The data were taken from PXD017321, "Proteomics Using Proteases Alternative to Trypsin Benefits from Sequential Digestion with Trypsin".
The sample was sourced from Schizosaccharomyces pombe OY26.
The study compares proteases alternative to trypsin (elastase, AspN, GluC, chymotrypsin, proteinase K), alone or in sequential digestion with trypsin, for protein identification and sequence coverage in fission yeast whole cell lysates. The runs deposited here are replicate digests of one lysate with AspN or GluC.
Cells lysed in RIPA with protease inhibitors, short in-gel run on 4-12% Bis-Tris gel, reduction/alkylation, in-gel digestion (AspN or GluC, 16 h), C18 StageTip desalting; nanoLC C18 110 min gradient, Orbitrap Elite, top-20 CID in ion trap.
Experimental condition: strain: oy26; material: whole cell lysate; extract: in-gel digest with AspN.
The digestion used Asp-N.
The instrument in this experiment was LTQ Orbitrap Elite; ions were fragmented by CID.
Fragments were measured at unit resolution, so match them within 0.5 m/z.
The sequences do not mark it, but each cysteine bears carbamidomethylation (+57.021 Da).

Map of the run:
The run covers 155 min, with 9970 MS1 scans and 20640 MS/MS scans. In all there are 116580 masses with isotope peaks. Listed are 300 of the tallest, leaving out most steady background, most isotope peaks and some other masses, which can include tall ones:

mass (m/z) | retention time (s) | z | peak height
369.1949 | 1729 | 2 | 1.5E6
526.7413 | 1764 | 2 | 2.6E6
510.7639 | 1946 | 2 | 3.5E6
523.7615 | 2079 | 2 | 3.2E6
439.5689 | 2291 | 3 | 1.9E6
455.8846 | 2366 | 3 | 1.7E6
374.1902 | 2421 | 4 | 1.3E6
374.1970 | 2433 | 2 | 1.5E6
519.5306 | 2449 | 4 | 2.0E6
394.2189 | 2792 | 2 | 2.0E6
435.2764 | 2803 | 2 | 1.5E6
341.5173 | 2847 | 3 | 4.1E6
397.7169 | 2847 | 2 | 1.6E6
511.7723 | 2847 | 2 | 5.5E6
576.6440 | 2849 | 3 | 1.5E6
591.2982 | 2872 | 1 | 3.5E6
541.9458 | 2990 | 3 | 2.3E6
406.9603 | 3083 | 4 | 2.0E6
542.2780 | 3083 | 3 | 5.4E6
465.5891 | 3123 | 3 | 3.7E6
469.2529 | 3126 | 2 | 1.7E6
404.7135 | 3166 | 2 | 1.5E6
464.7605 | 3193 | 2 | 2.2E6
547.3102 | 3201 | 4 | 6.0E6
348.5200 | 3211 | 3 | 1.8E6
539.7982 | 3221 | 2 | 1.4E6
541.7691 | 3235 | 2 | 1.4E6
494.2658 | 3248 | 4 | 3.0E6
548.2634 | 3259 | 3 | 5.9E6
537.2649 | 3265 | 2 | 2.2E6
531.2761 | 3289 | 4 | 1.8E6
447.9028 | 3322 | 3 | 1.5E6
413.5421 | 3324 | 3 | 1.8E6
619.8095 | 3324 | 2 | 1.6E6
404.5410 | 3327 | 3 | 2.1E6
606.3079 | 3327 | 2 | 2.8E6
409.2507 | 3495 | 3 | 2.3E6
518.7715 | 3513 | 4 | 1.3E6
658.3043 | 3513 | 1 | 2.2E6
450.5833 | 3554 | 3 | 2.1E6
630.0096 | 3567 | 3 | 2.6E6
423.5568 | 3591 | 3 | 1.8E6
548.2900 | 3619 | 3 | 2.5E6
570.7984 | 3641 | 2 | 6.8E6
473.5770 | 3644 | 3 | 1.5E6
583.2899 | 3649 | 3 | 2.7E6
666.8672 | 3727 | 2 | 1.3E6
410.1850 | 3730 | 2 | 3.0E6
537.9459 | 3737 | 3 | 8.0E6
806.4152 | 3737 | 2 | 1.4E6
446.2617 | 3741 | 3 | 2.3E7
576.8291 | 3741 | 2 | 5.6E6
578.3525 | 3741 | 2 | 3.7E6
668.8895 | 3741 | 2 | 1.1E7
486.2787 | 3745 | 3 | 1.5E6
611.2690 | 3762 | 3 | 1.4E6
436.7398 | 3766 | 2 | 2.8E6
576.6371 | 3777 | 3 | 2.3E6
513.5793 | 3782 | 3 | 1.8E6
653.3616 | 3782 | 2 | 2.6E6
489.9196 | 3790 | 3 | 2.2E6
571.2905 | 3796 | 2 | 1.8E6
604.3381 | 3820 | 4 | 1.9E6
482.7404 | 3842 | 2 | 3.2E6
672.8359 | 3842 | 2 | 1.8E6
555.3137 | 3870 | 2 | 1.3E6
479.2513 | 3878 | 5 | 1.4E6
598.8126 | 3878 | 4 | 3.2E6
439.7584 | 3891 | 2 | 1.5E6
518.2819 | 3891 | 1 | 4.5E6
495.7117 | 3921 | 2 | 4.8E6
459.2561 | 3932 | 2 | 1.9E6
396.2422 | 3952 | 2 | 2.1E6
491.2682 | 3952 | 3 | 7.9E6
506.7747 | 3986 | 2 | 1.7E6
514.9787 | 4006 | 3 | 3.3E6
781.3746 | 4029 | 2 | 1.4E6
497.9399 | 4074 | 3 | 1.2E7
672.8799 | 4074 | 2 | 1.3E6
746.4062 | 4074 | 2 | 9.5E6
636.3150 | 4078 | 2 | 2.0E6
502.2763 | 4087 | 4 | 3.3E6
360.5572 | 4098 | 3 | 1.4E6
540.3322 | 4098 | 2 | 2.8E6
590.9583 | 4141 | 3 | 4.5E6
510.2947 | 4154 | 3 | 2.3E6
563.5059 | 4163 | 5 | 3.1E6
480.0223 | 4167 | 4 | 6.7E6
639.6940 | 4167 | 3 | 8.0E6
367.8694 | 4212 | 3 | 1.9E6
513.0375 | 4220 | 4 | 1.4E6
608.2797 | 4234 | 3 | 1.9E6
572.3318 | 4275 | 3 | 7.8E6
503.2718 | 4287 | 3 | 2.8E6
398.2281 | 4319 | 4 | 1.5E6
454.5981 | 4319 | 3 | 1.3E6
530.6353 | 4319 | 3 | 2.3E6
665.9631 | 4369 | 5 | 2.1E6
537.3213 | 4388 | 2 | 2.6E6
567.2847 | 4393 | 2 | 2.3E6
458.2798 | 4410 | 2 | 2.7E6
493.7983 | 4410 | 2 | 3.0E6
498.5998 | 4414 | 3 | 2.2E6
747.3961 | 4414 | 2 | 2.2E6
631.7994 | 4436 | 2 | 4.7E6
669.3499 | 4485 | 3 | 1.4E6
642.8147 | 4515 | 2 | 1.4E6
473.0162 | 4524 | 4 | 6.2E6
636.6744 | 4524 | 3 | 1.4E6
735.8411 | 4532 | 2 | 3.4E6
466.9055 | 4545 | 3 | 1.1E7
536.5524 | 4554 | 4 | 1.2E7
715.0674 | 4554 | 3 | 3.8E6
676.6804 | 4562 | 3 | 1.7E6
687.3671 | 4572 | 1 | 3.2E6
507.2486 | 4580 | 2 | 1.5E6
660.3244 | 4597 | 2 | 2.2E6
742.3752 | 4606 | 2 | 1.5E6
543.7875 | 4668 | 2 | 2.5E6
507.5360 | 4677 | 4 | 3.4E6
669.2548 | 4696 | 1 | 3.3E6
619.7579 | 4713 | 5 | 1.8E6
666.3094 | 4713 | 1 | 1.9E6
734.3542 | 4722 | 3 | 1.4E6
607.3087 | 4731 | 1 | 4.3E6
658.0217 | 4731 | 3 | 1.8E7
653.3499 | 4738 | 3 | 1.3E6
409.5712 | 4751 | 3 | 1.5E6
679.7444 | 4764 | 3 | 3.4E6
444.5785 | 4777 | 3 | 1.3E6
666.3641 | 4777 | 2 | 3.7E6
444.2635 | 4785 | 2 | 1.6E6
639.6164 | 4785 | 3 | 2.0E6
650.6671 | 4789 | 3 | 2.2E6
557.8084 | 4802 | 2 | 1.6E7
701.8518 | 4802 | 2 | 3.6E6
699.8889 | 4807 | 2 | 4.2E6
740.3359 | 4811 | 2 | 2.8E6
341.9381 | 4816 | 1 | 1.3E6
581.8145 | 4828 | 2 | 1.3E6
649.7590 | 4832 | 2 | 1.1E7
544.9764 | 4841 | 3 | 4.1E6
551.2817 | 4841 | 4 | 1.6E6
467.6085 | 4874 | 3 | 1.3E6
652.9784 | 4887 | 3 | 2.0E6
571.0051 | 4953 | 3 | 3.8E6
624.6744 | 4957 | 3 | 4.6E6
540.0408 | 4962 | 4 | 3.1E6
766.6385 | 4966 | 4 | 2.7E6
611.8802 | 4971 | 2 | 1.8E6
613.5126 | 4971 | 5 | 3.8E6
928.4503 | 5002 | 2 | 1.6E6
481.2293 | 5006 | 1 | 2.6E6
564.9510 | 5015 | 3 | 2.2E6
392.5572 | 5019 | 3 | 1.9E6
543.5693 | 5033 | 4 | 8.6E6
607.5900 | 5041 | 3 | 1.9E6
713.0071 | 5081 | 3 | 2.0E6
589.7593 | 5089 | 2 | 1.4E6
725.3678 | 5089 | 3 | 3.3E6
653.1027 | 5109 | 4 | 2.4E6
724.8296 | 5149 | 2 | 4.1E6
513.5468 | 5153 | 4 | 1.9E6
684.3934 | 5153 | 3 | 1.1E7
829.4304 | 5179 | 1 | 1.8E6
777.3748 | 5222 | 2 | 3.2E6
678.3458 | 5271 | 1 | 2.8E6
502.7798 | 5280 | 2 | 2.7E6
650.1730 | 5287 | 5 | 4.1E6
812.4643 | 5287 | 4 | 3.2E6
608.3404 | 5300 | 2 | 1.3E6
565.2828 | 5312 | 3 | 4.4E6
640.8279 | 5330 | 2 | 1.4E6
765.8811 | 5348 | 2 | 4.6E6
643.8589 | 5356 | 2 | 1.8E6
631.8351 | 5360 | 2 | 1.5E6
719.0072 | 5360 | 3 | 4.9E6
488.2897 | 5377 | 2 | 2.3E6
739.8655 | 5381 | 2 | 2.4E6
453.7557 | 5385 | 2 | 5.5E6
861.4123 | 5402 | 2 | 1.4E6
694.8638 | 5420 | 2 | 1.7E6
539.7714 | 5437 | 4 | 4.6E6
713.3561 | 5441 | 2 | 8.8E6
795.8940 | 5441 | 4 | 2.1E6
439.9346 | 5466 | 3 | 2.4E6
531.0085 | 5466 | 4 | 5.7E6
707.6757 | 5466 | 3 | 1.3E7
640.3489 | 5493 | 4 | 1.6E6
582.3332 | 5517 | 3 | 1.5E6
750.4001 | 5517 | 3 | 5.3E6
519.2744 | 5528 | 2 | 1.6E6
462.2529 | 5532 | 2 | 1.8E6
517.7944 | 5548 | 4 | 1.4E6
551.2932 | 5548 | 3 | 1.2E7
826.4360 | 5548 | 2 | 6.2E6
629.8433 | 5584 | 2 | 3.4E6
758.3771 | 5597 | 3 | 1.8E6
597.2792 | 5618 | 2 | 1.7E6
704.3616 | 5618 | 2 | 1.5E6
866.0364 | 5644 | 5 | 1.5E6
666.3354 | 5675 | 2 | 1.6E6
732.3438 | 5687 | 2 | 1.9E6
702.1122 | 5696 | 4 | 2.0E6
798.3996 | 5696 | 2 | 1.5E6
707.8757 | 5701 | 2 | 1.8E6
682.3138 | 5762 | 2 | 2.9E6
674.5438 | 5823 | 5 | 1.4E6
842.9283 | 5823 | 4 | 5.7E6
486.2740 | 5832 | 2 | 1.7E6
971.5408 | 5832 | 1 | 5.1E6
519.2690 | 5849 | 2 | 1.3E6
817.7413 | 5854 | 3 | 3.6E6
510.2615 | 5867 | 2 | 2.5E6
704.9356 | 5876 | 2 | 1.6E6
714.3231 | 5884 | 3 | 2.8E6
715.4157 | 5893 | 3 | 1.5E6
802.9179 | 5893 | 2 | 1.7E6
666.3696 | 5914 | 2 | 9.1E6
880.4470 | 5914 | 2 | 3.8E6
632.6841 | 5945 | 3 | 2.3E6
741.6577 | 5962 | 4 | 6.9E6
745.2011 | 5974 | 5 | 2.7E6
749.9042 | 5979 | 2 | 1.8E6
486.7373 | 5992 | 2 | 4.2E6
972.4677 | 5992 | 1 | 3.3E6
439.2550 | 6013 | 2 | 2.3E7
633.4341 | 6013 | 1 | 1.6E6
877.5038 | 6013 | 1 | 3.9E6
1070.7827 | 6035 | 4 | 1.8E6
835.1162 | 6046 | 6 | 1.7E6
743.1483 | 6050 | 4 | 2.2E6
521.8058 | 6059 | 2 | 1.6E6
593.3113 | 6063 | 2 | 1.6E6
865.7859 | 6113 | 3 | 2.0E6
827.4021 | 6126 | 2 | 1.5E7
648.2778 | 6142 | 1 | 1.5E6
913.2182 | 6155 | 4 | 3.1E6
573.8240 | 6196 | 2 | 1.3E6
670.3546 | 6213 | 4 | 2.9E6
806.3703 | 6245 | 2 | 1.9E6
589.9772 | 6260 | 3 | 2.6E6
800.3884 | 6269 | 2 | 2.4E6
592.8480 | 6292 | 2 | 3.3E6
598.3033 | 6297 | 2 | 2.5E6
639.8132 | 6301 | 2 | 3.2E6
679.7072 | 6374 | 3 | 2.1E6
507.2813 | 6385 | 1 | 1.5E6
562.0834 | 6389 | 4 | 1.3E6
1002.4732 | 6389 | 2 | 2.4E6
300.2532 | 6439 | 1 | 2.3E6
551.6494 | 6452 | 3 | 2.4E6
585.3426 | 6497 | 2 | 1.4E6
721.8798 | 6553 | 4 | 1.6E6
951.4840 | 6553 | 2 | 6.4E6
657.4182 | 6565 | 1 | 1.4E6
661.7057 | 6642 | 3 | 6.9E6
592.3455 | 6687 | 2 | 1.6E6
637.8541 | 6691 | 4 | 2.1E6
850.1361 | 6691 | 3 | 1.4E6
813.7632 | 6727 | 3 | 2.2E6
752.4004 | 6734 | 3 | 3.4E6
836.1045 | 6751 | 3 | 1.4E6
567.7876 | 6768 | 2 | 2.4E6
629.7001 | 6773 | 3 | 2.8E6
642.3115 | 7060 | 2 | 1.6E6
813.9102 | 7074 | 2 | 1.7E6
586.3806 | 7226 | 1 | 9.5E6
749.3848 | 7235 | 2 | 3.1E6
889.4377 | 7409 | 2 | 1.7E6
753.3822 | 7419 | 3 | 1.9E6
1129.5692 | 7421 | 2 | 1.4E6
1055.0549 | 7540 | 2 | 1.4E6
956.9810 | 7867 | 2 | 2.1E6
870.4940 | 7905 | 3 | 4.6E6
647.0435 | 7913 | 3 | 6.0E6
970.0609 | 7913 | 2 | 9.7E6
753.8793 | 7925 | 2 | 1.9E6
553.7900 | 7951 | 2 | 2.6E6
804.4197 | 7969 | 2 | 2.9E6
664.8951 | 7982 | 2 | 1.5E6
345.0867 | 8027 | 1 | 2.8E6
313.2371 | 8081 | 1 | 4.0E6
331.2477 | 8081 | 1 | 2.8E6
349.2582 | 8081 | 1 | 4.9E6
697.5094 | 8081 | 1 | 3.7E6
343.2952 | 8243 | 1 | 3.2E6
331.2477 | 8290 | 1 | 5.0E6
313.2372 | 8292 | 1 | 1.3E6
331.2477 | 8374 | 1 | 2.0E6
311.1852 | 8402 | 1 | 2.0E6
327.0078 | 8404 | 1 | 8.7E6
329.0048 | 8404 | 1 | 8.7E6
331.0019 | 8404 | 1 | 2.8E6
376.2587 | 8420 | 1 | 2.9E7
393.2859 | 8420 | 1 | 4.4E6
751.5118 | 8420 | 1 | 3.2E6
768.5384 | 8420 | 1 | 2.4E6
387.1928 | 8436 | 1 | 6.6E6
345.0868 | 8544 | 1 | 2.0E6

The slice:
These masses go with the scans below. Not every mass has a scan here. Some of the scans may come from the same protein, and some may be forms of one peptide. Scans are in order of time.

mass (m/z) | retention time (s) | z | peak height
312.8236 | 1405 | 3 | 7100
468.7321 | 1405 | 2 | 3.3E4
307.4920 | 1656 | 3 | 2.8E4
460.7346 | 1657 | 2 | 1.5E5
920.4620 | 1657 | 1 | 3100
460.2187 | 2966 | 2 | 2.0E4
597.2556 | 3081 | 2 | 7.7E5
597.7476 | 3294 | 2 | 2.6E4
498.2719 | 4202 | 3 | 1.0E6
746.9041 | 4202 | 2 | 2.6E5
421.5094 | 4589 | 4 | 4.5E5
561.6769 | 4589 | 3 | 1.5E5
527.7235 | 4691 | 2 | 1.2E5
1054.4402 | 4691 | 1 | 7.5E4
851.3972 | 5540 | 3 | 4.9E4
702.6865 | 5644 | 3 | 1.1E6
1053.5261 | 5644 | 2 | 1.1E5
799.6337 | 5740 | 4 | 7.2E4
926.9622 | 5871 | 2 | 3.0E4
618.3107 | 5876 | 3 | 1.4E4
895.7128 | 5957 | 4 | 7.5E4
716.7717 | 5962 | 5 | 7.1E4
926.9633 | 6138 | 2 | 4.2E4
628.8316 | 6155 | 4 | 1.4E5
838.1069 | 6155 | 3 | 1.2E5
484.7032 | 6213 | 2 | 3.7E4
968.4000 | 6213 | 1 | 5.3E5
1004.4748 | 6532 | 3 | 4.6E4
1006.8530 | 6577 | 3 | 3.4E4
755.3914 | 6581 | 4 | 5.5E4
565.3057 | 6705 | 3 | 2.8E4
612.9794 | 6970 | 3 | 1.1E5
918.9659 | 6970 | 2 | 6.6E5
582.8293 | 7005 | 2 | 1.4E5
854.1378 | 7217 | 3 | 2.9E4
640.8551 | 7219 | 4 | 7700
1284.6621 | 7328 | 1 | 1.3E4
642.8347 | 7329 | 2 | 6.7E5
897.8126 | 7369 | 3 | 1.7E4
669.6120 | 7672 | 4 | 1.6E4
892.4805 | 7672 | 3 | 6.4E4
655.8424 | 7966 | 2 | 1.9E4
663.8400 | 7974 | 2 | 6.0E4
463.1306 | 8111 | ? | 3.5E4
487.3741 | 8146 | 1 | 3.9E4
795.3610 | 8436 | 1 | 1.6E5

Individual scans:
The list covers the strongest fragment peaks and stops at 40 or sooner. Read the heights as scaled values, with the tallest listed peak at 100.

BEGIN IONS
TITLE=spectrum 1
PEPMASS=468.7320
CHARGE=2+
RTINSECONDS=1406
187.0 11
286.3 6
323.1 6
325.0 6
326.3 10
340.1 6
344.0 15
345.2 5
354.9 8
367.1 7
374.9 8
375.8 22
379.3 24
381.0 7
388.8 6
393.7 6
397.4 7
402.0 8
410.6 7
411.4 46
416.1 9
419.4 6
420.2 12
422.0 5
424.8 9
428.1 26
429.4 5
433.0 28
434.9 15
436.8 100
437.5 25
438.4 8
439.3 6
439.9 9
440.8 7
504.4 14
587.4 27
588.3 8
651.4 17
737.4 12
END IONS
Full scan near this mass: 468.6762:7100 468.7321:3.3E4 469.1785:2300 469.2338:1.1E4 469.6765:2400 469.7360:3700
Peaks accounted for: y4 at 504.4; y5 at 651.4; y5++ at 326.3; y6++ at 375.8; y7++ at 411.4; b2 at 187.0; b4 at 433.0
Call: DAVM(+15.99)NSRK, probability 0.99

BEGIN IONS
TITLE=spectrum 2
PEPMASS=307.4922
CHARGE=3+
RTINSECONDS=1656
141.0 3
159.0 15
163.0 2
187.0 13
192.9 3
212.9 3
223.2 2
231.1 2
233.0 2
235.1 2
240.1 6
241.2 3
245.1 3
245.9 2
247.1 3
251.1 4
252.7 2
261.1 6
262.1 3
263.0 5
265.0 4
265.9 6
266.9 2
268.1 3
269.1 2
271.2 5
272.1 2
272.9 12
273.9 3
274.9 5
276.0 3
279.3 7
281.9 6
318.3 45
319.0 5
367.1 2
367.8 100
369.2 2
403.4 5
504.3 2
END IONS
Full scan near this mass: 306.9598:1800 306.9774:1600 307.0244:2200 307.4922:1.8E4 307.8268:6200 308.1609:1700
Against scan 1, this peptide measures about 15.99 Da lighter. Recurring here: scan 1's b2. Moved by the same mass, divided by the ion's charge: that scan's y5++ to 318.3, y6++ to 367.8, y7++ to 403.4.
Peaks accounted for: y5++ at 318.3; y6++ at 367.8; y7++ at 403.4; b2 at 187.0; b3-H2O at 268.1; a2 at 159.0
Call: DAVMNSRK, probability 0.99

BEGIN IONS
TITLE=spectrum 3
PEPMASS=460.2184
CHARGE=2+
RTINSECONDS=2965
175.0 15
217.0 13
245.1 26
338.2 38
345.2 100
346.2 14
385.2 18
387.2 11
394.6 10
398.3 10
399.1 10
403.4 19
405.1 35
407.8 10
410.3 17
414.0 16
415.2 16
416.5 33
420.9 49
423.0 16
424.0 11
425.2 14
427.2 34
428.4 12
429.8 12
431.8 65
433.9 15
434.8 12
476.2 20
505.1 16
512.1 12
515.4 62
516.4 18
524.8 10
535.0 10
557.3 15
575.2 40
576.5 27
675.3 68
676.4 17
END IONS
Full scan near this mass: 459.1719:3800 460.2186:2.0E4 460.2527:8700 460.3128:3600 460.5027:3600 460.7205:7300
Peaks accounted for: y1 at 175.0; y3 at 345.2; y5 at 515.4; y6 at 675.3; y6++ at 338.2; b2 at 245.1; b3 at 405.1; b4 at 476.2; b5 at 575.2; a2 at 217.0; y5 iso1 at 516.4; y6 iso1 at 676.4
Call: DECAVGIR, probability 0.99

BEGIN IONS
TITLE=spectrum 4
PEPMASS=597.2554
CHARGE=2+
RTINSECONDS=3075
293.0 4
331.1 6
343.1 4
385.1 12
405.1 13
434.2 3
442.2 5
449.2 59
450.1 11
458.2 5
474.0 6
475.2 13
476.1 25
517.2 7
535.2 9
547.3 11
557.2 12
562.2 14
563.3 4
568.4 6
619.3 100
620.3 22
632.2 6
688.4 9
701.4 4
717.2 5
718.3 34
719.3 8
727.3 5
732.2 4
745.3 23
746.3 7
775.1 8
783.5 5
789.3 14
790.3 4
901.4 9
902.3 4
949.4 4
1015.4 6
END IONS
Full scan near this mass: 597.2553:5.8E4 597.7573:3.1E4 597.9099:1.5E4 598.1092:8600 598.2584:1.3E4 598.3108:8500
Against scan 3, the neutral mass is about 274.07 Da heavier. Recurring here: scan 3's b3 and b4. Moved by the same mass, divided by the ion's charge: that scan's y1 to 449.2 (y3 here), y3 to 619.3 (y5 here), y5 to 789.3 (y7 here), y6 to 949.4 (y8 here), y6++ to 475.2 (y8++ here).
Peaks accounted for: y2 at 293.0; y3 at 449.2; y4 at 562.2; y5 at 619.3; y6 at 718.3; y7 at 789.3; y8 at 949.4; y8++ at 475.2; b3 at 405.1; b4 at 476.1; b6 at 632.2; b7 at 745.3; b8 at 901.4; b9 at 1015.4; y6-NH3 at 701.4; b4-H2O at 458.2; b5-H2O at 557.2; b7-H2O at 727.3; y3 iso1 at 450.1; y4 iso1 at 563.3; y5 iso1 at 620.3; y6 iso1 at 719.3; b7 iso1 at 746.3; y7 iso1 at 790.3; b8 iso1 at 902.3
Call: DECAVGIRNC, probability 0.99

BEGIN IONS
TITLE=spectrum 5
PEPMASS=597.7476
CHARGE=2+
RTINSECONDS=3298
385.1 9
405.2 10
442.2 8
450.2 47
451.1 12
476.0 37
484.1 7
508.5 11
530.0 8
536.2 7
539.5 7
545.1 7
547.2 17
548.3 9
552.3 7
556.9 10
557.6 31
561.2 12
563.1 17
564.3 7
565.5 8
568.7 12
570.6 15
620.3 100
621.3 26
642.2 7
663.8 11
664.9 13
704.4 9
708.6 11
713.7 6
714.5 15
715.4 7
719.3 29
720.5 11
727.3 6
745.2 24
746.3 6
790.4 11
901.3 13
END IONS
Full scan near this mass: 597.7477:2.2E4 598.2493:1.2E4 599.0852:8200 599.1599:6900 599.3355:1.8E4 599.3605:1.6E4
Against scan 4, the neutral mass is about 0.98 Da heavier. Recurring here: that scan's b3, b4, b7 and b8.
Peaks accounted for: y3 at 450.2; y4 at 563.1; y5 at 620.3; y6 at 719.3; y7 at 790.4; b3 at 405.2; b4 at 476.0; b7 at 745.2; b8 at 901.3; y4-H2O at 545.1; b7-H2O at 727.3; y3 iso1 at 451.1; y4 iso1 at 564.3; y5 iso1 at 621.3; y6 iso1 at 720.5; b7 iso1 at 746.3
Call: DECAVGIRN(+0.98)C, probability 0.95

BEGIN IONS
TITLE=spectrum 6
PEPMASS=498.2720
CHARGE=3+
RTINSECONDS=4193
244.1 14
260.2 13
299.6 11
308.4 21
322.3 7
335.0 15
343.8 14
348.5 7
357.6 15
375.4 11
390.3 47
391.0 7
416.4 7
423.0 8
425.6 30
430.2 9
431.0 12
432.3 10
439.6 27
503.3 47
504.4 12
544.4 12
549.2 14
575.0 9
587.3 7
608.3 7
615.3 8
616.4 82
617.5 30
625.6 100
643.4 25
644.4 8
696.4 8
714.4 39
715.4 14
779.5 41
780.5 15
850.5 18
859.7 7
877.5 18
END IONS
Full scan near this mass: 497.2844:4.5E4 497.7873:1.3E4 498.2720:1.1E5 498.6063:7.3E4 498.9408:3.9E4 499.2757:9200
Peaks accounted for: y2 at 260.2; y4 at 503.3; y5 at 616.4; y6 at 779.5; y6++ at 390.3; y7 at 850.5; y10++ at 575.0; y11++ at 625.6; b2 at 244.1; b5 at 544.4; b6 at 643.4; b6++ at 322.3; b7 at 714.4; b7++ at 357.6; b8 at 877.5; b8++ at 439.6; b7-H2O at 696.4; b11-H2O++ at 608.3; y4 iso1 at 504.4; b6 iso1 at 644.4; b7 iso1 at 715.4; y6 iso1 at 780.5
Call: DQTKAVAYLNEIK, probability 0.99

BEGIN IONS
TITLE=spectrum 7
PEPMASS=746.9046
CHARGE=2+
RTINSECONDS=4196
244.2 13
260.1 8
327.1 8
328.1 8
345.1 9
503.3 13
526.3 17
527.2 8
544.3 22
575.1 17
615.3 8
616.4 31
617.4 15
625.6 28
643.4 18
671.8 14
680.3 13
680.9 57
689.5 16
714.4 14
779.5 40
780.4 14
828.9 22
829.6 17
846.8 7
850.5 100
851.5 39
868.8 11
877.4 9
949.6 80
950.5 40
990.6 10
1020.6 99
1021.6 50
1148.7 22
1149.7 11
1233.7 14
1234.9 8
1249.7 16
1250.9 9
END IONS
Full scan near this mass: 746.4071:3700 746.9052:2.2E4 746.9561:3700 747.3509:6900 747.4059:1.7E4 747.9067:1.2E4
Same neutral mass as scan 6, in a different charge state and at about the same time. The peaks in common include that scan's b8, y2, y4, y5, y6, y7, y10++ and y11++.
Peaks accounted for: y2 at 260.1; y4 at 503.3; y5 at 616.4; y6 at 779.5; y7 at 850.5; y8 at 949.6; y9 at 1020.6; y10 at 1148.7; y10++ at 575.1; y11 at 1249.7; y11++ at 625.6; y12++ at 689.5; b2 at 244.2; b3 at 345.1; b5 at 544.3; b6 at 643.4; b7 at 714.4; b8 at 877.4; b9 at 990.6; b11 at 1233.7; b3-H2O at 327.1; b3-NH3 at 328.1; b5-H2O at 526.3; a6 at 615.3; y5 iso1 at 617.4; y6 iso1 at 780.4; y7 iso1 at 851.5; y8 iso1 at 950.5; y9 iso1 at 1021.6; y10 iso1 at 1149.7; b11 iso1 at 1234.9; y11 iso1 at 1250.9
Call: DQTKAVAYLNEIK, probability 0.99

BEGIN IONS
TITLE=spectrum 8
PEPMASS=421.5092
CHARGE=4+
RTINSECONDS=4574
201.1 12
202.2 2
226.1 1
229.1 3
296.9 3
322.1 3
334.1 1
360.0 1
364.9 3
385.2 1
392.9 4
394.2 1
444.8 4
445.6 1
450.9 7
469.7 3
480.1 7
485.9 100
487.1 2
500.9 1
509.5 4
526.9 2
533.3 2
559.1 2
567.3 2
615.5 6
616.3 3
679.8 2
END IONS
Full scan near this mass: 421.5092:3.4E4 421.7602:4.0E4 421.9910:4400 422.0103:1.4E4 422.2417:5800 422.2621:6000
Peaks accounted for: y8++ at 444.8; y9++ at 509.5; y11++ at 615.5; y13+++ at 485.9; b2 at 229.1; a2 at 201.1
Call: DLPKLVEGLKRLSKS, probability 0.99

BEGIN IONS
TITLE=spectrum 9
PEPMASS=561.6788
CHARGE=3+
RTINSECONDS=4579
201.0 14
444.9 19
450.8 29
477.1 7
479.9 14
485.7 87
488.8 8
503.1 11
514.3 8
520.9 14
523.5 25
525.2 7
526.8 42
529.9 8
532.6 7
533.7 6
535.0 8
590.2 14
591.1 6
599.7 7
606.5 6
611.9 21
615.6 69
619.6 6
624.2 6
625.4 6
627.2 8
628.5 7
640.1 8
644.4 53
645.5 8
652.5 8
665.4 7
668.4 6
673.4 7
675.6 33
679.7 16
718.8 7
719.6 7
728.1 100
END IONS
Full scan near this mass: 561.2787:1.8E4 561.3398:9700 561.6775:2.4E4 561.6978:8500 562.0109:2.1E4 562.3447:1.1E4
Same neutral mass as scan 8, in a different charge state and at about the same time. The peaks in common include that scan's y8++, y11++ and y13+++.
Peaks accounted for: y5 at 590.2; y8++ at 444.9; y11++ at 615.6; y12++ at 679.7; y13++ at 728.1; y13+++ at 485.7; y14+++ at 523.5; b14+++ at 526.8; a2 at 201.0; y5 iso1 at 591.1
Call: DLPKLVEGLKRLSKS, probability 0.99

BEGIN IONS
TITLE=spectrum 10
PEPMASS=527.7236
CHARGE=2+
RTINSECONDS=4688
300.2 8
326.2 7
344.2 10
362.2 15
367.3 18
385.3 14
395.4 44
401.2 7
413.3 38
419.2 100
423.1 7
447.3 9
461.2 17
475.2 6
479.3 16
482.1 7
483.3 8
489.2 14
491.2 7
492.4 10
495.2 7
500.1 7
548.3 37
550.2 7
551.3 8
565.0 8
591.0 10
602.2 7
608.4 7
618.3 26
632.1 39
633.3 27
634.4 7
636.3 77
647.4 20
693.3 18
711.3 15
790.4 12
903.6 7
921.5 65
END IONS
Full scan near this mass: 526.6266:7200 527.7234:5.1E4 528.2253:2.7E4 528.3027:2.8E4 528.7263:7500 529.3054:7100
Peaks accounted for: y3 at 362.2; y4 at 419.2; y5 at 548.3; y6 at 711.3; b3 at 344.2; b5 at 636.3; b6 at 693.3; b7 at 790.4; b8 at 921.5; y4-H2O at 401.2; b3-H2O at 326.2; b4-H2O at 489.2; b5-H2O at 618.3
Call: ETLYEGPMD, probability 0.99

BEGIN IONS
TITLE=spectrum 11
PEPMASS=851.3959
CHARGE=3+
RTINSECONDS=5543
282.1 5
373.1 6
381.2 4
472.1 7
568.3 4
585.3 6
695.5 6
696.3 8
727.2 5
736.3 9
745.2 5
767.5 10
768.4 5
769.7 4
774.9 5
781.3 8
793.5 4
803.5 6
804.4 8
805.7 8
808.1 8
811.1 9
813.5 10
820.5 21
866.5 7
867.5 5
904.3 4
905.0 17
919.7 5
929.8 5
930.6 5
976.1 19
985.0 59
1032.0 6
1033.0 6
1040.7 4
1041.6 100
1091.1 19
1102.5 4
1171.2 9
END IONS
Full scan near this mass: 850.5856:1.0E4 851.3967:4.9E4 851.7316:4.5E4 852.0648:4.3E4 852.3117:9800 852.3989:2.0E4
Peaks accounted for: y5 at 568.3; y7 at 696.3; y8 at 767.5; y9 at 866.5; y14++ at 695.5; y16++ at 803.5; y19++ at 985.0; b3 at 373.1; b4 at 472.1; b5 at 585.3; b6 at 745.2; b23+++ at 808.1; y20-H2O++ at 1032.0; y8 iso1 at 768.4
Call: DPCVLCTTSESGEHIVAGAGELHL, probability 0.90

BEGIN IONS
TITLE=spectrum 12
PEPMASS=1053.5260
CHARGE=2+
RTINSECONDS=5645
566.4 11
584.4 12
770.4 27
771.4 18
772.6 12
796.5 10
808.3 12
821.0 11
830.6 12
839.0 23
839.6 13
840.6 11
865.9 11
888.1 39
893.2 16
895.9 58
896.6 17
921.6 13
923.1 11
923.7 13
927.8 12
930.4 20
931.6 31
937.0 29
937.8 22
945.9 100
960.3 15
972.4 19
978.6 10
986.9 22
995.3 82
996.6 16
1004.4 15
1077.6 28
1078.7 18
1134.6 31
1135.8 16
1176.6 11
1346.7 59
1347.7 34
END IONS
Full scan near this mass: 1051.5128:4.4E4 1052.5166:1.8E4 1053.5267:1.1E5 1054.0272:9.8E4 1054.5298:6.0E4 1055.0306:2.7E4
Peaks accounted for: y10 at 972.4; y12 at 1176.6; b5 at 584.4; b6 at 770.4; b7 at 930.4; b8 at 1077.6; b9 at 1134.6; b11 at 1346.7; b15++ at 839.0; b16++ at 895.9; b17++ at 945.9; b18++ at 995.3; b5-H2O at 566.4; b8 iso1 at 1078.7; b9 iso1 at 1135.8; b11 iso1 at 1347.7
Call: DARKIWCFGPDTTGANVVV, probability 0.99

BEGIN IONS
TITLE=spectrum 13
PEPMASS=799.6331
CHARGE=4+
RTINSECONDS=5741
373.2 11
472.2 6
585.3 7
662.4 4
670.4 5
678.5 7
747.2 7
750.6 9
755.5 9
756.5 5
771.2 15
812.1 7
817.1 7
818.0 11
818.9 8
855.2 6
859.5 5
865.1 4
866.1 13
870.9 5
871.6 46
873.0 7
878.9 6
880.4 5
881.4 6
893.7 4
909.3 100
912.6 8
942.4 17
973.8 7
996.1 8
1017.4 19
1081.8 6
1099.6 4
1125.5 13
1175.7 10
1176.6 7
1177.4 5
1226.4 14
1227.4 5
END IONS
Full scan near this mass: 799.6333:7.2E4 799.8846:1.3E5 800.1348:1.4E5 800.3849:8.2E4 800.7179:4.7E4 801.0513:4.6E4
Relative to scan 11, the neutral mass is about 643.34 Da heavier. The peaks in common include scan 11's b3, b4 and b5. Moved by the same mass, divided by the ion's charge: that scan's y16++ to 1125.5 (y21++ here).
Peaks accounted for: y5 at 662.4; y7 at 912.6; y12++ at 670.4; y14++ at 755.5; y19+++ at 678.5; y20++ at 1081.8; y21++ at 1125.5; y21+++ at 750.6; y22++ at 1175.7; y23++ at 1226.4; y23+++ at 818.0; b3 at 373.2; b4 at 472.2; b5 at 585.3; b16++ at 893.7; y19++ or b28+++ at 1017.4
Call: DPCVLCTTSESGEHIVAGAGELHLEICLK, probability 0.99

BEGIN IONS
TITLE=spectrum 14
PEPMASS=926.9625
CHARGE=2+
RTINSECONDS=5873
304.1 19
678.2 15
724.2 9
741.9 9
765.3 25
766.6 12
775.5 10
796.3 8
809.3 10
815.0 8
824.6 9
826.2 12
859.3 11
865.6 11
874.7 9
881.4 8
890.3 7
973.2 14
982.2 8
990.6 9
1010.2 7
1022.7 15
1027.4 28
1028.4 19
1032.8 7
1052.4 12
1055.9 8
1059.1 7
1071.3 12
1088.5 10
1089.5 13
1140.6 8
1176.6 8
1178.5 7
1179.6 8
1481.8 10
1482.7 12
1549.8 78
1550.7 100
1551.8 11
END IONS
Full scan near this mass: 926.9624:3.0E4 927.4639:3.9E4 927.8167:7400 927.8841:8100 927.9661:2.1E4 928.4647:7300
Peaks accounted for: y3 at 304.1; y6 at 678.2; y7 at 765.3; y9 at 1027.4; y10 at 1140.6; y13 at 1481.8; b10 at 1088.5; b14 at 1549.8; b14++ at 775.5; b16++ at 874.7; b8-NH3 at 809.3; y9 iso1 at 1028.4; y13 iso1 at 1482.7
Call: DANAPLMIYVSKM(+15.99)VPTS, probability 0.90

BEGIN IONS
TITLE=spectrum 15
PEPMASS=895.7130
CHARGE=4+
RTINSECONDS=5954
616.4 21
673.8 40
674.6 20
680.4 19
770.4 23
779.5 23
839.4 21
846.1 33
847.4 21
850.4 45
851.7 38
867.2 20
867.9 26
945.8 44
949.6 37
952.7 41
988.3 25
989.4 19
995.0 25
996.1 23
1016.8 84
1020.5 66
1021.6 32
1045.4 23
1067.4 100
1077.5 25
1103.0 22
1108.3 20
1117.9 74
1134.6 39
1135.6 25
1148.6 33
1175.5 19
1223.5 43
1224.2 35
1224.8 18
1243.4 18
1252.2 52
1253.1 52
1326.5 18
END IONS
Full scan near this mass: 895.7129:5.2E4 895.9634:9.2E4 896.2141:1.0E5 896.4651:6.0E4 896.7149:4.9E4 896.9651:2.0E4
Against scan 12, this peptide measures about 1473.79 Da heavier. The peaks in common include scan 12's b6, b8, b9, b17++ and b18++.
Peaks accounted for: y5 at 616.4; y6 at 779.5; y7 at 850.4; y8 at 949.6; y9 at 1020.5; y10 at 1148.6; y15++ at 846.1; y17++ at 952.7; y18++ at 988.3; y19++ at 1016.8; y20++ at 1067.4; y21++ at 1117.9; y22++ at 1175.5; y23++ at 1223.5; y24++ at 1252.2; b6 at 770.4; b8 at 1077.5; b9 at 1134.6; b11++ at 673.8; b17++ at 945.8; b18++ at 995.0; y24-H2O++ at 1243.4; y9 iso1 at 1021.6; b9 iso1 at 1135.6
Call: DARKIWCFGPDTTGANVVVDQTKAVAYLNEIK, probability 0.99

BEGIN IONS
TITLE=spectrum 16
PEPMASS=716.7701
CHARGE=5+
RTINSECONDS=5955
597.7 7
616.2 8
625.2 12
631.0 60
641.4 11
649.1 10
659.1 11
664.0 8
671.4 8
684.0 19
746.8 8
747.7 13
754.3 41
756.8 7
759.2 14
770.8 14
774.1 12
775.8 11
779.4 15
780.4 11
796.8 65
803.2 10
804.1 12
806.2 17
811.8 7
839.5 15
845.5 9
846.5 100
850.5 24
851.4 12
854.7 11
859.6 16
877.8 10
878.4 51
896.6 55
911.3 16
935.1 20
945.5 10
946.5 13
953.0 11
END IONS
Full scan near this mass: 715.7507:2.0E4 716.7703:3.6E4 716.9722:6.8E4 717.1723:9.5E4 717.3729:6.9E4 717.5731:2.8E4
Same neutral mass as scan 15, in a different charge state and at about the same time. Shared peaks include that scan's b17++, y6 and y7.
Peaks accounted for: y6 at 779.4; y7 at 850.5; y13++ at 746.8; b17++ at 945.5; b17+++ at 631.0; y7 iso1 at 851.4
Call: DARKIWCFGPDTTGANVVVDQTKAVAYLNEIK, probability 0.90

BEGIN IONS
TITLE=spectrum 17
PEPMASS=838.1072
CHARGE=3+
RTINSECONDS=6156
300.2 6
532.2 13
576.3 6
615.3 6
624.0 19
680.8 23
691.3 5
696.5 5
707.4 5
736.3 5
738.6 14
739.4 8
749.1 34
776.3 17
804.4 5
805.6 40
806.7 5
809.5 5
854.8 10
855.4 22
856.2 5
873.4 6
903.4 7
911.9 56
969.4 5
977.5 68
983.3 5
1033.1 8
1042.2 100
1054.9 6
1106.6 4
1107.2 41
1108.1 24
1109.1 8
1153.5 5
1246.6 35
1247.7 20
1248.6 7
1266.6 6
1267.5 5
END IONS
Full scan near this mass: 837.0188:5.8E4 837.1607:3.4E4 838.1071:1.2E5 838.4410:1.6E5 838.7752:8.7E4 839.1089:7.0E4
Peaks accounted for: y6 at 736.3; y11 at 1246.6; y11++ at 624.0; y12++ at 680.8; y13++ at 749.1; y14++ at 805.6; y15++ at 855.4; y16++ at 911.9; y17++ at 977.5; y19++ at 1107.2; y19+++ at 738.6; b3 at 300.2; b6 at 691.3; b7 at 804.4; b8 at 903.4; b10 at 1153.5; b11 at 1266.6; a5 or y9++ at 532.2; y20+++ or a7 at 776.3; y11 iso1 at 1247.7; b11 iso1 at 1267.5
Call: DALMEMIVLHLPSPKTAQQYRA, probability 0.90

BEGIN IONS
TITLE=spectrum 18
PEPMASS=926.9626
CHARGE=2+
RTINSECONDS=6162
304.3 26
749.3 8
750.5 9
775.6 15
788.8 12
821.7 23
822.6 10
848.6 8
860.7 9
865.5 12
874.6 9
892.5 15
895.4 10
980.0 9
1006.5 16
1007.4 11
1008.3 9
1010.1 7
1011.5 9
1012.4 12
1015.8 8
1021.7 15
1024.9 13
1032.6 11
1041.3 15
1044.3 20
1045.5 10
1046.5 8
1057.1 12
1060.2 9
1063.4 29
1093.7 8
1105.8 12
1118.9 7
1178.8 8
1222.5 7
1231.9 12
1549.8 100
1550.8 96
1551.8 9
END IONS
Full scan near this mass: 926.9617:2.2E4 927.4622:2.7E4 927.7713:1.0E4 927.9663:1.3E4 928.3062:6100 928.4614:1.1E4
The same precursor as scan 14, but 5 min later. A modification may sit on another residue here, which would move the fragments between the two sites. Shared peaks include that scan's b14, b14++, b16++ and y3.
Peaks accounted for: y3 at 304.3; y7 at 749.3; y8 at 848.6; y9 at 1011.5; b14 at 1549.8; b14++ at 775.6; b16++ at 874.6; y16-H2O++ at 860.7; b14 iso1 at 1550.8
Call: DANAPLM(+15.99)IYVSKMVPTS, probability 0.90

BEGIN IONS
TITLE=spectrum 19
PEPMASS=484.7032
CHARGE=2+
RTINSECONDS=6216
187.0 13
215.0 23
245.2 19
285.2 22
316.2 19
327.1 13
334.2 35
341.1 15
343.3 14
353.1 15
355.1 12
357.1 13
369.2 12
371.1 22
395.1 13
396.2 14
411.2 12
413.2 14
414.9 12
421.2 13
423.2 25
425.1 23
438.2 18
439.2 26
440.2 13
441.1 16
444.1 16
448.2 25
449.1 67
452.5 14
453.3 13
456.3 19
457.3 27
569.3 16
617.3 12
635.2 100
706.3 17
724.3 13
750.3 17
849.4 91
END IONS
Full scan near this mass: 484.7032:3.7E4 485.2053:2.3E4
Peaks accounted for: y3 at 334.2; y6 at 724.3; b2 at 245.2; b4 at 449.1; b5 at 635.2; b6 at 750.3; b7 at 849.4; y3-H2O at 316.2; y6-H2O at 706.3; b5-H2O at 617.3; a4 at 421.2
Call: DEFGWDVT, probability 0.99

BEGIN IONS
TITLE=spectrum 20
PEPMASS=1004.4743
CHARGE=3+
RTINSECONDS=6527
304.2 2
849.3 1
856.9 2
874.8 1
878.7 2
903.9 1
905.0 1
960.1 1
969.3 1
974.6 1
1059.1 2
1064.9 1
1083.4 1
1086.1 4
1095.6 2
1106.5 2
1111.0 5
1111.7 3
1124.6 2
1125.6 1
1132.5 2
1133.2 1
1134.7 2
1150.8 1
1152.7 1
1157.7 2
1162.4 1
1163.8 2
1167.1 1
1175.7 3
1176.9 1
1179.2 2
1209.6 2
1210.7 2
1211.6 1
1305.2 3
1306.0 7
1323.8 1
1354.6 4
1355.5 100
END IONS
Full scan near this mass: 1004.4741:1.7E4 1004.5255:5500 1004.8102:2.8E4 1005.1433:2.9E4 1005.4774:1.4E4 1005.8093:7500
Peaks accounted for: y3 at 304.2; b23++ at 1305.2; b24++ at 1354.6; y10-H2O at 1106.5
Call: DECAVGIRNCDANAPLMIYVSKMVPTS, probability 0.60

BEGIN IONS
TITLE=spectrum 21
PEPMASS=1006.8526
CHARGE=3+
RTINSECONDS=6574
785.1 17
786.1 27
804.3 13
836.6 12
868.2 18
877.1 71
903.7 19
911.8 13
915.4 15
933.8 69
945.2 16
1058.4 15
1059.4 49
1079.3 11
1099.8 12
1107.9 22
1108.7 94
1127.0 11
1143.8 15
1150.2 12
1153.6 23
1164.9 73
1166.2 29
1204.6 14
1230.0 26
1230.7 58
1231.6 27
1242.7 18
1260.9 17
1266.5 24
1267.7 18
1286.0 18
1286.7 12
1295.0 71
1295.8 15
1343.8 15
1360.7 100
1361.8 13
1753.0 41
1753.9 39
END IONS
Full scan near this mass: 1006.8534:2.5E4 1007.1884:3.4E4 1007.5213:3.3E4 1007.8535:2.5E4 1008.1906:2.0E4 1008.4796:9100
Relative to scan 17, the neutral mass is about 506.24 Da heavier. Shared peaks include that scan's b7 and b10. Shifted by that mass, divided by the ion's charge: scan 17's y6 to 1242.7 (y10 here), y11 to 1753.0 (y15 here), y11++ to 877.1 (y15++ here), y12++ to 933.8 (y16++ here), y14++ to 1058.4 (y18++ here).
Peaks accounted for: y7 at 915.4; y10 at 1242.7; y11 at 1343.8; y13++ at 785.1; y15 at 1753.0; y15++ at 877.1; y16++ at 933.8; y18++ at 1058.4; y20++ at 1164.9; y21++ at 1230.0; y22++ at 1295.0; y23++ at 1360.7; y24+++ at 945.2; b7 at 804.3; b10 at 1153.6; y15-H2O++ at 868.2; y15 iso1 at 1753.9
Call: DALMEMIVLHLPSPKTAQQYRAETLY, probability 0.90

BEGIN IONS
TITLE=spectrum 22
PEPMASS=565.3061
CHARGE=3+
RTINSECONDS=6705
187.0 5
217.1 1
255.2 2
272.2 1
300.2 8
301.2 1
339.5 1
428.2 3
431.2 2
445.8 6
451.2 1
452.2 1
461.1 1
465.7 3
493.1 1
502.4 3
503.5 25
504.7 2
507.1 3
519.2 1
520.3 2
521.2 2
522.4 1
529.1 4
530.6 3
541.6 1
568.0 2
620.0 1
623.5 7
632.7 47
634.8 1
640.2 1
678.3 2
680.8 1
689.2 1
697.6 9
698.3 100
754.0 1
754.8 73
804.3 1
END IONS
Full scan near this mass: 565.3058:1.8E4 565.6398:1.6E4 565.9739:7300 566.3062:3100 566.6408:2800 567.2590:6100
Relative to scan 17, this peptide measures about 818.40 Da lighter. The peaks in common include scan 17's b3. Shifted by that mass, divided by the ion's charge: that scan's y11 to 428.2 (y4 here), y15++ to 445.8 (y8++ here), y16++ to 502.4 (y9++ here), y19++ to 698.3 (y12++ here), y19+++ to 465.7 (y12+++ here).
Peaks accounted for: y4 at 428.2; y8++ at 445.8; y9++ at 502.4; y11++ at 632.7; y12++ at 698.3; y12+++ at 465.7; y13++ at 754.8; y13+++ at 503.5; b2 at 187.0; b3 at 300.2; b4 at 431.2; y11-H2O++ at 623.5
Call: DALMEMIVLHLPSPK, probability 0.99

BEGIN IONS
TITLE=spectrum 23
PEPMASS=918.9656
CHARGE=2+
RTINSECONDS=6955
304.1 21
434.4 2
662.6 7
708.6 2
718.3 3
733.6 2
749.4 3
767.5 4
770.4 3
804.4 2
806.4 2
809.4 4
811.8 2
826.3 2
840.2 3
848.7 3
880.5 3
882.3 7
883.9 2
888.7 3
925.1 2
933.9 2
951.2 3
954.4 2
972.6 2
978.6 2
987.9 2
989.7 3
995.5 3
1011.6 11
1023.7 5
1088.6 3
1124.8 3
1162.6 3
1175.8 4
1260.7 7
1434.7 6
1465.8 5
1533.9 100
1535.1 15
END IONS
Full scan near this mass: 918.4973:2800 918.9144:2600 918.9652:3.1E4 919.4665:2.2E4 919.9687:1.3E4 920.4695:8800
Relative to scan 14, this peptide measures about 15.99 Da lighter. Shared peaks include that scan's b10 and y3. Moved by the same mass: scan 14's b14 to 1533.9, y6 to 662.6, y7 to 749.4, y9 to 1011.6, y10 to 1124.8.
Peaks accounted for: y3 at 304.1; y6 at 662.6; y7 at 749.4; y8 at 848.7; y9 at 1011.6; y10 at 1124.8; y13 at 1465.8; y13++ at 733.6; b9 at 989.7; b10 at 1088.6; b11 at 1175.8; b13 at 1434.7; b14 at 1533.9; b8-NH3 at 809.4; b9-NH3 at 972.6
Call: DANAPLMIYVSKMVPTS, probability 0.99

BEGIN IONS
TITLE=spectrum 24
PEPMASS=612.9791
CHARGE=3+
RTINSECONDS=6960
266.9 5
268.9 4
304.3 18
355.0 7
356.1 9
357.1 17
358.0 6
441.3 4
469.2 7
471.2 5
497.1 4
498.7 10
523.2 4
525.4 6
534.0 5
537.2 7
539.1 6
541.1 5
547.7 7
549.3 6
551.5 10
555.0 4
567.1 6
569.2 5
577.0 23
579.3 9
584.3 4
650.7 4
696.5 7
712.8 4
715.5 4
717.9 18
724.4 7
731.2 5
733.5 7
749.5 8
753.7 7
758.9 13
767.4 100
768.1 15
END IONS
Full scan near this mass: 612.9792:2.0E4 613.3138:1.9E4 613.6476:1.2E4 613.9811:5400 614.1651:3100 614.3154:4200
Same neutral mass as scan 23, at another charge and at about the same time. The peaks in common include scan 23's y3, y7 and y13++.
Peaks accounted for: y3 at 304.3; y7 at 749.5; y13++ at 733.5; b5 at 469.2; b13++ at 717.9; b14++ at 767.4; b11-H2O++ at 579.3
Call: DANAPLMIYVSKMVPTS, probability 0.90

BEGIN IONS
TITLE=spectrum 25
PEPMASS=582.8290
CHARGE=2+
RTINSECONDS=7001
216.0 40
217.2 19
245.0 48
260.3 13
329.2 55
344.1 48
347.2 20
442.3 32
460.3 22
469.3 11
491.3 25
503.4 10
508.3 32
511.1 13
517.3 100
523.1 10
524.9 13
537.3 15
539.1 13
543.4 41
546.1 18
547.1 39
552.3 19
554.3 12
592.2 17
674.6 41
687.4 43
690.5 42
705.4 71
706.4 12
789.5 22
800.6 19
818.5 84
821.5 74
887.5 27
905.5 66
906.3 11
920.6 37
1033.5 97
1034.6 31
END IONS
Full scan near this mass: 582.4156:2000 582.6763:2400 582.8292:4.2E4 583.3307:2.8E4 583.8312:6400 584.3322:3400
Peaks accounted for: y2 at 260.3; y3 at 347.2; y4 at 460.3; y6 at 674.6; y7 at 821.5; y8 at 920.6; b2 at 245.0; b3 at 344.1; b4 at 491.3; b5 at 592.2; b6 at 705.4; b7 at 818.5; b8 at 905.5; b9 at 1033.5; b9++ at 517.3; b6-H2O at 687.4; b8-H2O at 887.5; b6 iso1 at 706.4; b8 iso1 at 906.3; b9 iso1 at 1034.6
Call: DEVFTLLSKL, probability 0.99

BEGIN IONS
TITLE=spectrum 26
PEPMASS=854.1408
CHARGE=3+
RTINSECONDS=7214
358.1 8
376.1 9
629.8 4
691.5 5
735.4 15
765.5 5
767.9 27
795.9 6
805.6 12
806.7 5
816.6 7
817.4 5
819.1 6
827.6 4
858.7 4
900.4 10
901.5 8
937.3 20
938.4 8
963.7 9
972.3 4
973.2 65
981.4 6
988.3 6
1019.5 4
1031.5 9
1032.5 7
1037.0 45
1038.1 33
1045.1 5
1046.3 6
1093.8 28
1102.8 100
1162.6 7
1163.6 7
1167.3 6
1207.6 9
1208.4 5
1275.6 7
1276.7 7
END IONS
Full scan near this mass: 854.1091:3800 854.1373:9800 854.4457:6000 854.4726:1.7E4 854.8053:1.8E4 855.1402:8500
Peaks accounted for: y8 at 900.4; y9 at 1031.5; y10 at 1162.6; y11 at 1275.6; y14++ at 816.6; y16++ at 937.3; y18++ at 1037.0; b3 at 376.1; b13++ at 765.5; b19+++ at 735.4; b21++ at 1207.6; y17-H2O++ at 963.7
Call: DLFIKAIQRTVLMMGSRIEPIE, probability 0.99

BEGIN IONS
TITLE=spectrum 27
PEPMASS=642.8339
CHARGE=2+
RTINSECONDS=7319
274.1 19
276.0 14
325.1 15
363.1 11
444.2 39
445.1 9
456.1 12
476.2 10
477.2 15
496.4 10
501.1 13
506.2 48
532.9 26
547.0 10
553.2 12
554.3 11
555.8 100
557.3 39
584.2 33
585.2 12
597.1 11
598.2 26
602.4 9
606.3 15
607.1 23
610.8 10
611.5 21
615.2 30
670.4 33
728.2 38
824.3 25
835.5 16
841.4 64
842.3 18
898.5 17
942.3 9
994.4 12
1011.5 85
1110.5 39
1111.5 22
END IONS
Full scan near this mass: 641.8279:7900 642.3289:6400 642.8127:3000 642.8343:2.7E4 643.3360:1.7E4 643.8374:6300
Peaks accounted for: y3 at 274.1; y5 at 444.2; y6 at 557.3; y7 at 670.4; b2 at 276.0; b5 at 501.1; b6 at 615.2; b7 at 728.2; b10 at 1011.5; b11 at 1110.5; b6-H2O at 597.1; b6-NH3 at 598.2; b8-NH3 at 824.3; b10-NH3 at 994.4; b8 or y9 at 841.4; y5 iso1 at 445.1; b11 iso1 at 1111.5
Call: DCPAGNIIGLVGV, probability 0.99

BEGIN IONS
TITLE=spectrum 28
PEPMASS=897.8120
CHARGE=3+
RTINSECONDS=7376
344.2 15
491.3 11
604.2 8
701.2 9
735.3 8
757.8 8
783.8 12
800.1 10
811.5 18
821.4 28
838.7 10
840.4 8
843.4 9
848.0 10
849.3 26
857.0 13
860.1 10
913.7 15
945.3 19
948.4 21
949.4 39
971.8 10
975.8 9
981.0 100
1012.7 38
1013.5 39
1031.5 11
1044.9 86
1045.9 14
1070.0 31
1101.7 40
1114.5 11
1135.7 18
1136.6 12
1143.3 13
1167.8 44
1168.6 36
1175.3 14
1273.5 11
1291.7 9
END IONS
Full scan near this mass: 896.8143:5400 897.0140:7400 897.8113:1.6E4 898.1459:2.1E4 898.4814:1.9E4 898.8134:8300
Peaks accounted for: y7 at 843.4; y9 at 1031.5; y11 at 1291.7; y16++ at 945.3; y17++ at 981.0; y18++ at 1044.9; y20+++ at 783.8; y21+++ at 821.4; b3 at 344.2; b4 at 491.3; b5 at 604.2; b12++ at 701.2; b13++ at 757.8; b20++ at 1167.8; y17-H2O++ at 971.8
Call: DDLFIKAIQRTVLM(+15.99)MGSRIEPIE, probability 0.85 / DDLFIKAIQRTVLMM(+15.99)GSRIEPIE, probability 0.15

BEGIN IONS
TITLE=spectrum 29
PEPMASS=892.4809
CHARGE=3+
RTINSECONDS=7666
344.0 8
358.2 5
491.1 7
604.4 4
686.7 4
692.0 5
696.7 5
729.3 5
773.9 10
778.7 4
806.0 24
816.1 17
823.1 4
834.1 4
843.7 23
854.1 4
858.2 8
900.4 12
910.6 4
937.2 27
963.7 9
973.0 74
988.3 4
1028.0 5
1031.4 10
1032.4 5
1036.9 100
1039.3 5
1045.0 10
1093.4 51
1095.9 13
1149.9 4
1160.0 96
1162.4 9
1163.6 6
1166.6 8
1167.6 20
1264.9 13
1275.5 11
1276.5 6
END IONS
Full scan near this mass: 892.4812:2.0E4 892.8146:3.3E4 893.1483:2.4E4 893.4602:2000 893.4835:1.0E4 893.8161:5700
Against scan 28, the neutral mass is about 15.99 Da lighter. Recurring here: scan 28's b3, b4 and y9. Moved by the same mass, divided by the ion's charge: scan 28's b20++ to 1160.0, y11 to 1275.5, y16++ to 937.2, y17++ to 973.0, y18++ to 1036.9.
Peaks accounted for: y8 at 900.4; y9 at 1031.4; y10 at 1162.4; y11 at 1275.5; y16++ at 937.2; y17++ at 973.0; y18++ at 1036.9; y19++ at 1093.4; y20++ at 1166.6; y22+++ at 854.1; b3 at 344.0; b4 at 491.1; b14++ at 823.1; b20++ at 1160.0; b21+++ at 806.0; b22++ at 1264.9; b22+++ at 843.7; y17-H2O++ at 963.7; y14++ or y21+++ at 816.1; y9 iso1 at 1032.4; y10 iso1 at 1163.6; y11 iso1 at 1276.5
Call: DDLFIKAIQRTVLMMGSRIEPIE, probability 0.99

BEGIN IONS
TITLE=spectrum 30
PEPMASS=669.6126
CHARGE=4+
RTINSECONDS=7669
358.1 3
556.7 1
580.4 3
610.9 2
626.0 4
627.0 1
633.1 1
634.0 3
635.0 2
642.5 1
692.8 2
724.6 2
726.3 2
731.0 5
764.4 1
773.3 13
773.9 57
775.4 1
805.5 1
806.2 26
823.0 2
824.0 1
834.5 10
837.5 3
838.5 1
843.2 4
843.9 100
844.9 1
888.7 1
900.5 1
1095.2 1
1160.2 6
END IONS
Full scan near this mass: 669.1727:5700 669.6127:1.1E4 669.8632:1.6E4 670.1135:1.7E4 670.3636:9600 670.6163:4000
Peaks accounted for: y3 at 358.1; y7 at 843.2; b20+++ at 773.9; b21+++ at 806.2; b22+++ at 843.9
Call: DDLFIKAIQRTVLMMGSRIEPIE, probability 0.90

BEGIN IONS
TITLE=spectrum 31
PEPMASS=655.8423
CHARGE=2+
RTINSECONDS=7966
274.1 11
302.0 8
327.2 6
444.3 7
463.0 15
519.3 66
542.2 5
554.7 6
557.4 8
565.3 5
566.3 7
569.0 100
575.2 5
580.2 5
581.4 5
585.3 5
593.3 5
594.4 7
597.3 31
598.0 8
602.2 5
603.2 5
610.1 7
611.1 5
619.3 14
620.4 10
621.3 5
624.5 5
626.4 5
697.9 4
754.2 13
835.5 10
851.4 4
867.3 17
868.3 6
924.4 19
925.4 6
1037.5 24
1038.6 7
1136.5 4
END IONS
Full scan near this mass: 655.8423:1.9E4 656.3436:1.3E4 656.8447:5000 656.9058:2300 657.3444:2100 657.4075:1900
Against scan 27, this peptide measures about 26.02 Da heavier. Shared peaks include that scan's y5 and y6. Moved by the same mass: that scan's b2 to 302.0, b7 to 754.2, b10 to 1037.5, b11 to 1136.5.
Peaks accounted for: y5 at 444.3; y6 at 557.4; b2 at 302.0; b7 at 754.2; b8 at 867.3; b9 at 924.4; b10 at 1037.5; b11 at 1136.5; a2 or y3 at 274.1; b8 iso1 at 868.3; b9 iso1 at 925.4; b10 iso1 at 1038.6
Call: (+26.02)-DCPAGNIIGLVGV, probability 0.85

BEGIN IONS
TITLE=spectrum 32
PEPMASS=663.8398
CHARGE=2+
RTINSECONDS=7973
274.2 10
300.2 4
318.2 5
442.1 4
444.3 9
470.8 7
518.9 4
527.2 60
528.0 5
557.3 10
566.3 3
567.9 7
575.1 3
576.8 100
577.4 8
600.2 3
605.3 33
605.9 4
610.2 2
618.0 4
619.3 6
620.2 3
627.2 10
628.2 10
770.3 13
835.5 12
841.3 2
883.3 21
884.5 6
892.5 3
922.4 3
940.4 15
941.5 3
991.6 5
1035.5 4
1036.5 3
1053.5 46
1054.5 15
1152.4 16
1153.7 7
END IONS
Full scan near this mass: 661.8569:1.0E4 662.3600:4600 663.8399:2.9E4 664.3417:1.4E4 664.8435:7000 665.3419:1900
Relative to scan 27, the neutral mass is about 42.01 Da heavier. The peaks in common include that scan's y3, y5 and y6. Shifted by that mass: that scan's b7 to 770.3, b10 to 1053.5, b11 to 1152.4.
Peaks accounted for: y3 at 274.2; y5 at 444.3; y6 at 557.3; y9 at 841.3; b7 at 770.3; b8 at 883.3; b9 at 940.4; b10 at 1053.5; b11 at 1152.4; y11-H2O at 991.6; b9-H2O at 922.4; b10-H2O at 1035.5; b8 iso1 at 884.5; b9 iso1 at 941.5; b10 iso1 at 1054.5
Call: (+42.01)-DCPAGNIIGLVGV, probability 0.75

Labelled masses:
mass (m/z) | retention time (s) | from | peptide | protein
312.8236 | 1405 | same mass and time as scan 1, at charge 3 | DAVM(+15.99)NSRK | eft201
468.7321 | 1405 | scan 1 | DAVM(+15.99)NSRK | eft201
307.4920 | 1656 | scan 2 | DAVMNSRK | eft201
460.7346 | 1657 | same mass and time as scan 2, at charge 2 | DAVMNSRK | eft201
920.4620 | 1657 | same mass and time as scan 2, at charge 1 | DAVMNSRK | eft201
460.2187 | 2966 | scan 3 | DECAVGIR | eft201
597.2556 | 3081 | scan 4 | DECAVGIRNC | eft201
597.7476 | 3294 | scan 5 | DECAVGIRN(+0.98)C | eft201
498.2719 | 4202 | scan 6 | DQTKAVAYLNEIK | eft201
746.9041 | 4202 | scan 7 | DQTKAVAYLNEIK | eft201
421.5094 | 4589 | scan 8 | DLPKLVEGLKRLSKS | eft201
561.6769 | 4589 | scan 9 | DLPKLVEGLKRLSKS | eft201
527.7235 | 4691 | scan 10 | ETLYEGPMD | eft201
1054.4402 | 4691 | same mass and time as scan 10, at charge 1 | ETLYEGPMD | eft201
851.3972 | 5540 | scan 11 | DPCVLCTTSESGEHIVAGAGELHL | eft201
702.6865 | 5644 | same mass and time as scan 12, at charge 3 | DARKIWCFGPDTTGANVVV | eft201
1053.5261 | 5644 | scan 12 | DARKIWCFGPDTTGANVVV | eft201
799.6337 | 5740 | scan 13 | DPCVLCTTSESGEHIVAGAGELHLEICLK | eft201
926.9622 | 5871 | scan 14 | DANAPLMIYVSKM(+15.99)VPTS | eft201
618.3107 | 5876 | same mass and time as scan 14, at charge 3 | DANAPLMIYVSKM(+15.99)VPTS | eft201
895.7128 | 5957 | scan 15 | DARKIWCFGPDTTGANVVVDQTKAVAYLNEIK | eft201
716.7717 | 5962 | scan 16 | DARKIWCFGPDTTGANVVVDQTKAVAYLNEIK | eft201
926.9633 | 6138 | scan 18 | DANAPLM(+15.99)IYVSKMVPTS | eft201
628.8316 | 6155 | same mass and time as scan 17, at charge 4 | DALMEMIVLHLPSPKTAQQYRA | eft201
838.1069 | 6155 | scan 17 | DALMEMIVLHLPSPKTAQQYRA | eft201
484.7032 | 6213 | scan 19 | DEFGWDVT | eft201
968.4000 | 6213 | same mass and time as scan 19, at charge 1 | DEFGWDVT | eft201
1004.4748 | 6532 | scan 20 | DECAVGIRNCDANAPLMIYVSKMVPTS (uncertain) | eft201, if the peptide is right
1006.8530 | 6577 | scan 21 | DALMEMIVLHLPSPKTAQQYRAETLY | eft201
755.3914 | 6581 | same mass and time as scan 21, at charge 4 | DALMEMIVLHLPSPKTAQQYRAETLY | eft201
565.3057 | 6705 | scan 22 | DALMEMIVLHLPSPK | eft201
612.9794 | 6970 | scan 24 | DANAPLMIYVSKMVPTS | eft201
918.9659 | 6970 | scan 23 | DANAPLMIYVSKMVPTS | eft201
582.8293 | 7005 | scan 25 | DEVFTLLSKL | eft201
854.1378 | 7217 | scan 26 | DLFIKAIQRTVLMMGSRIEPIE | eft201
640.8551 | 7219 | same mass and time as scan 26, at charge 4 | DLFIKAIQRTVLMMGSRIEPIE | eft201
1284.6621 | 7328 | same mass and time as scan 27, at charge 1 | DCPAGNIIGLVGV | eft201
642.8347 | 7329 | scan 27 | DCPAGNIIGLVGV | eft201
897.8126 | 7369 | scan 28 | DDLFIKAIQRTVLM(+15.99)MGSRIEPIE (site uncertain) | eft201
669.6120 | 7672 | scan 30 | DDLFIKAIQRTVLMMGSRIEPIE | eft201
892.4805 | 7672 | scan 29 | DDLFIKAIQRTVLMMGSRIEPIE | eft201
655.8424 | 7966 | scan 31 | (+26.02)-DCPAGNIIGLVGV | eft201
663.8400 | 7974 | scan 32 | (+42.01)-DCPAGNIIGLVGV (uncertain) | eft201, if the peptide is right
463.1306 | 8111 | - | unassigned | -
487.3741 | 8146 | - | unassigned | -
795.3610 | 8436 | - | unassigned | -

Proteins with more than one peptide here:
- Scans 1, 2, 3, 4, 5, 6, 7, 8, 9, 10, 11, 12, 13, 14, 15, 16, 17, 18, 19, 21, 22, 23, 24, 25, 26, 27, 28, 29, 30 and 31: 19 peptides of Elongation factor 2 (eft201, O14460). These scans cover residues 286-303, 332-389, 424-459, 500-543 and 621-660 of its 842 residues. Scans 20 and 32 may belong here too.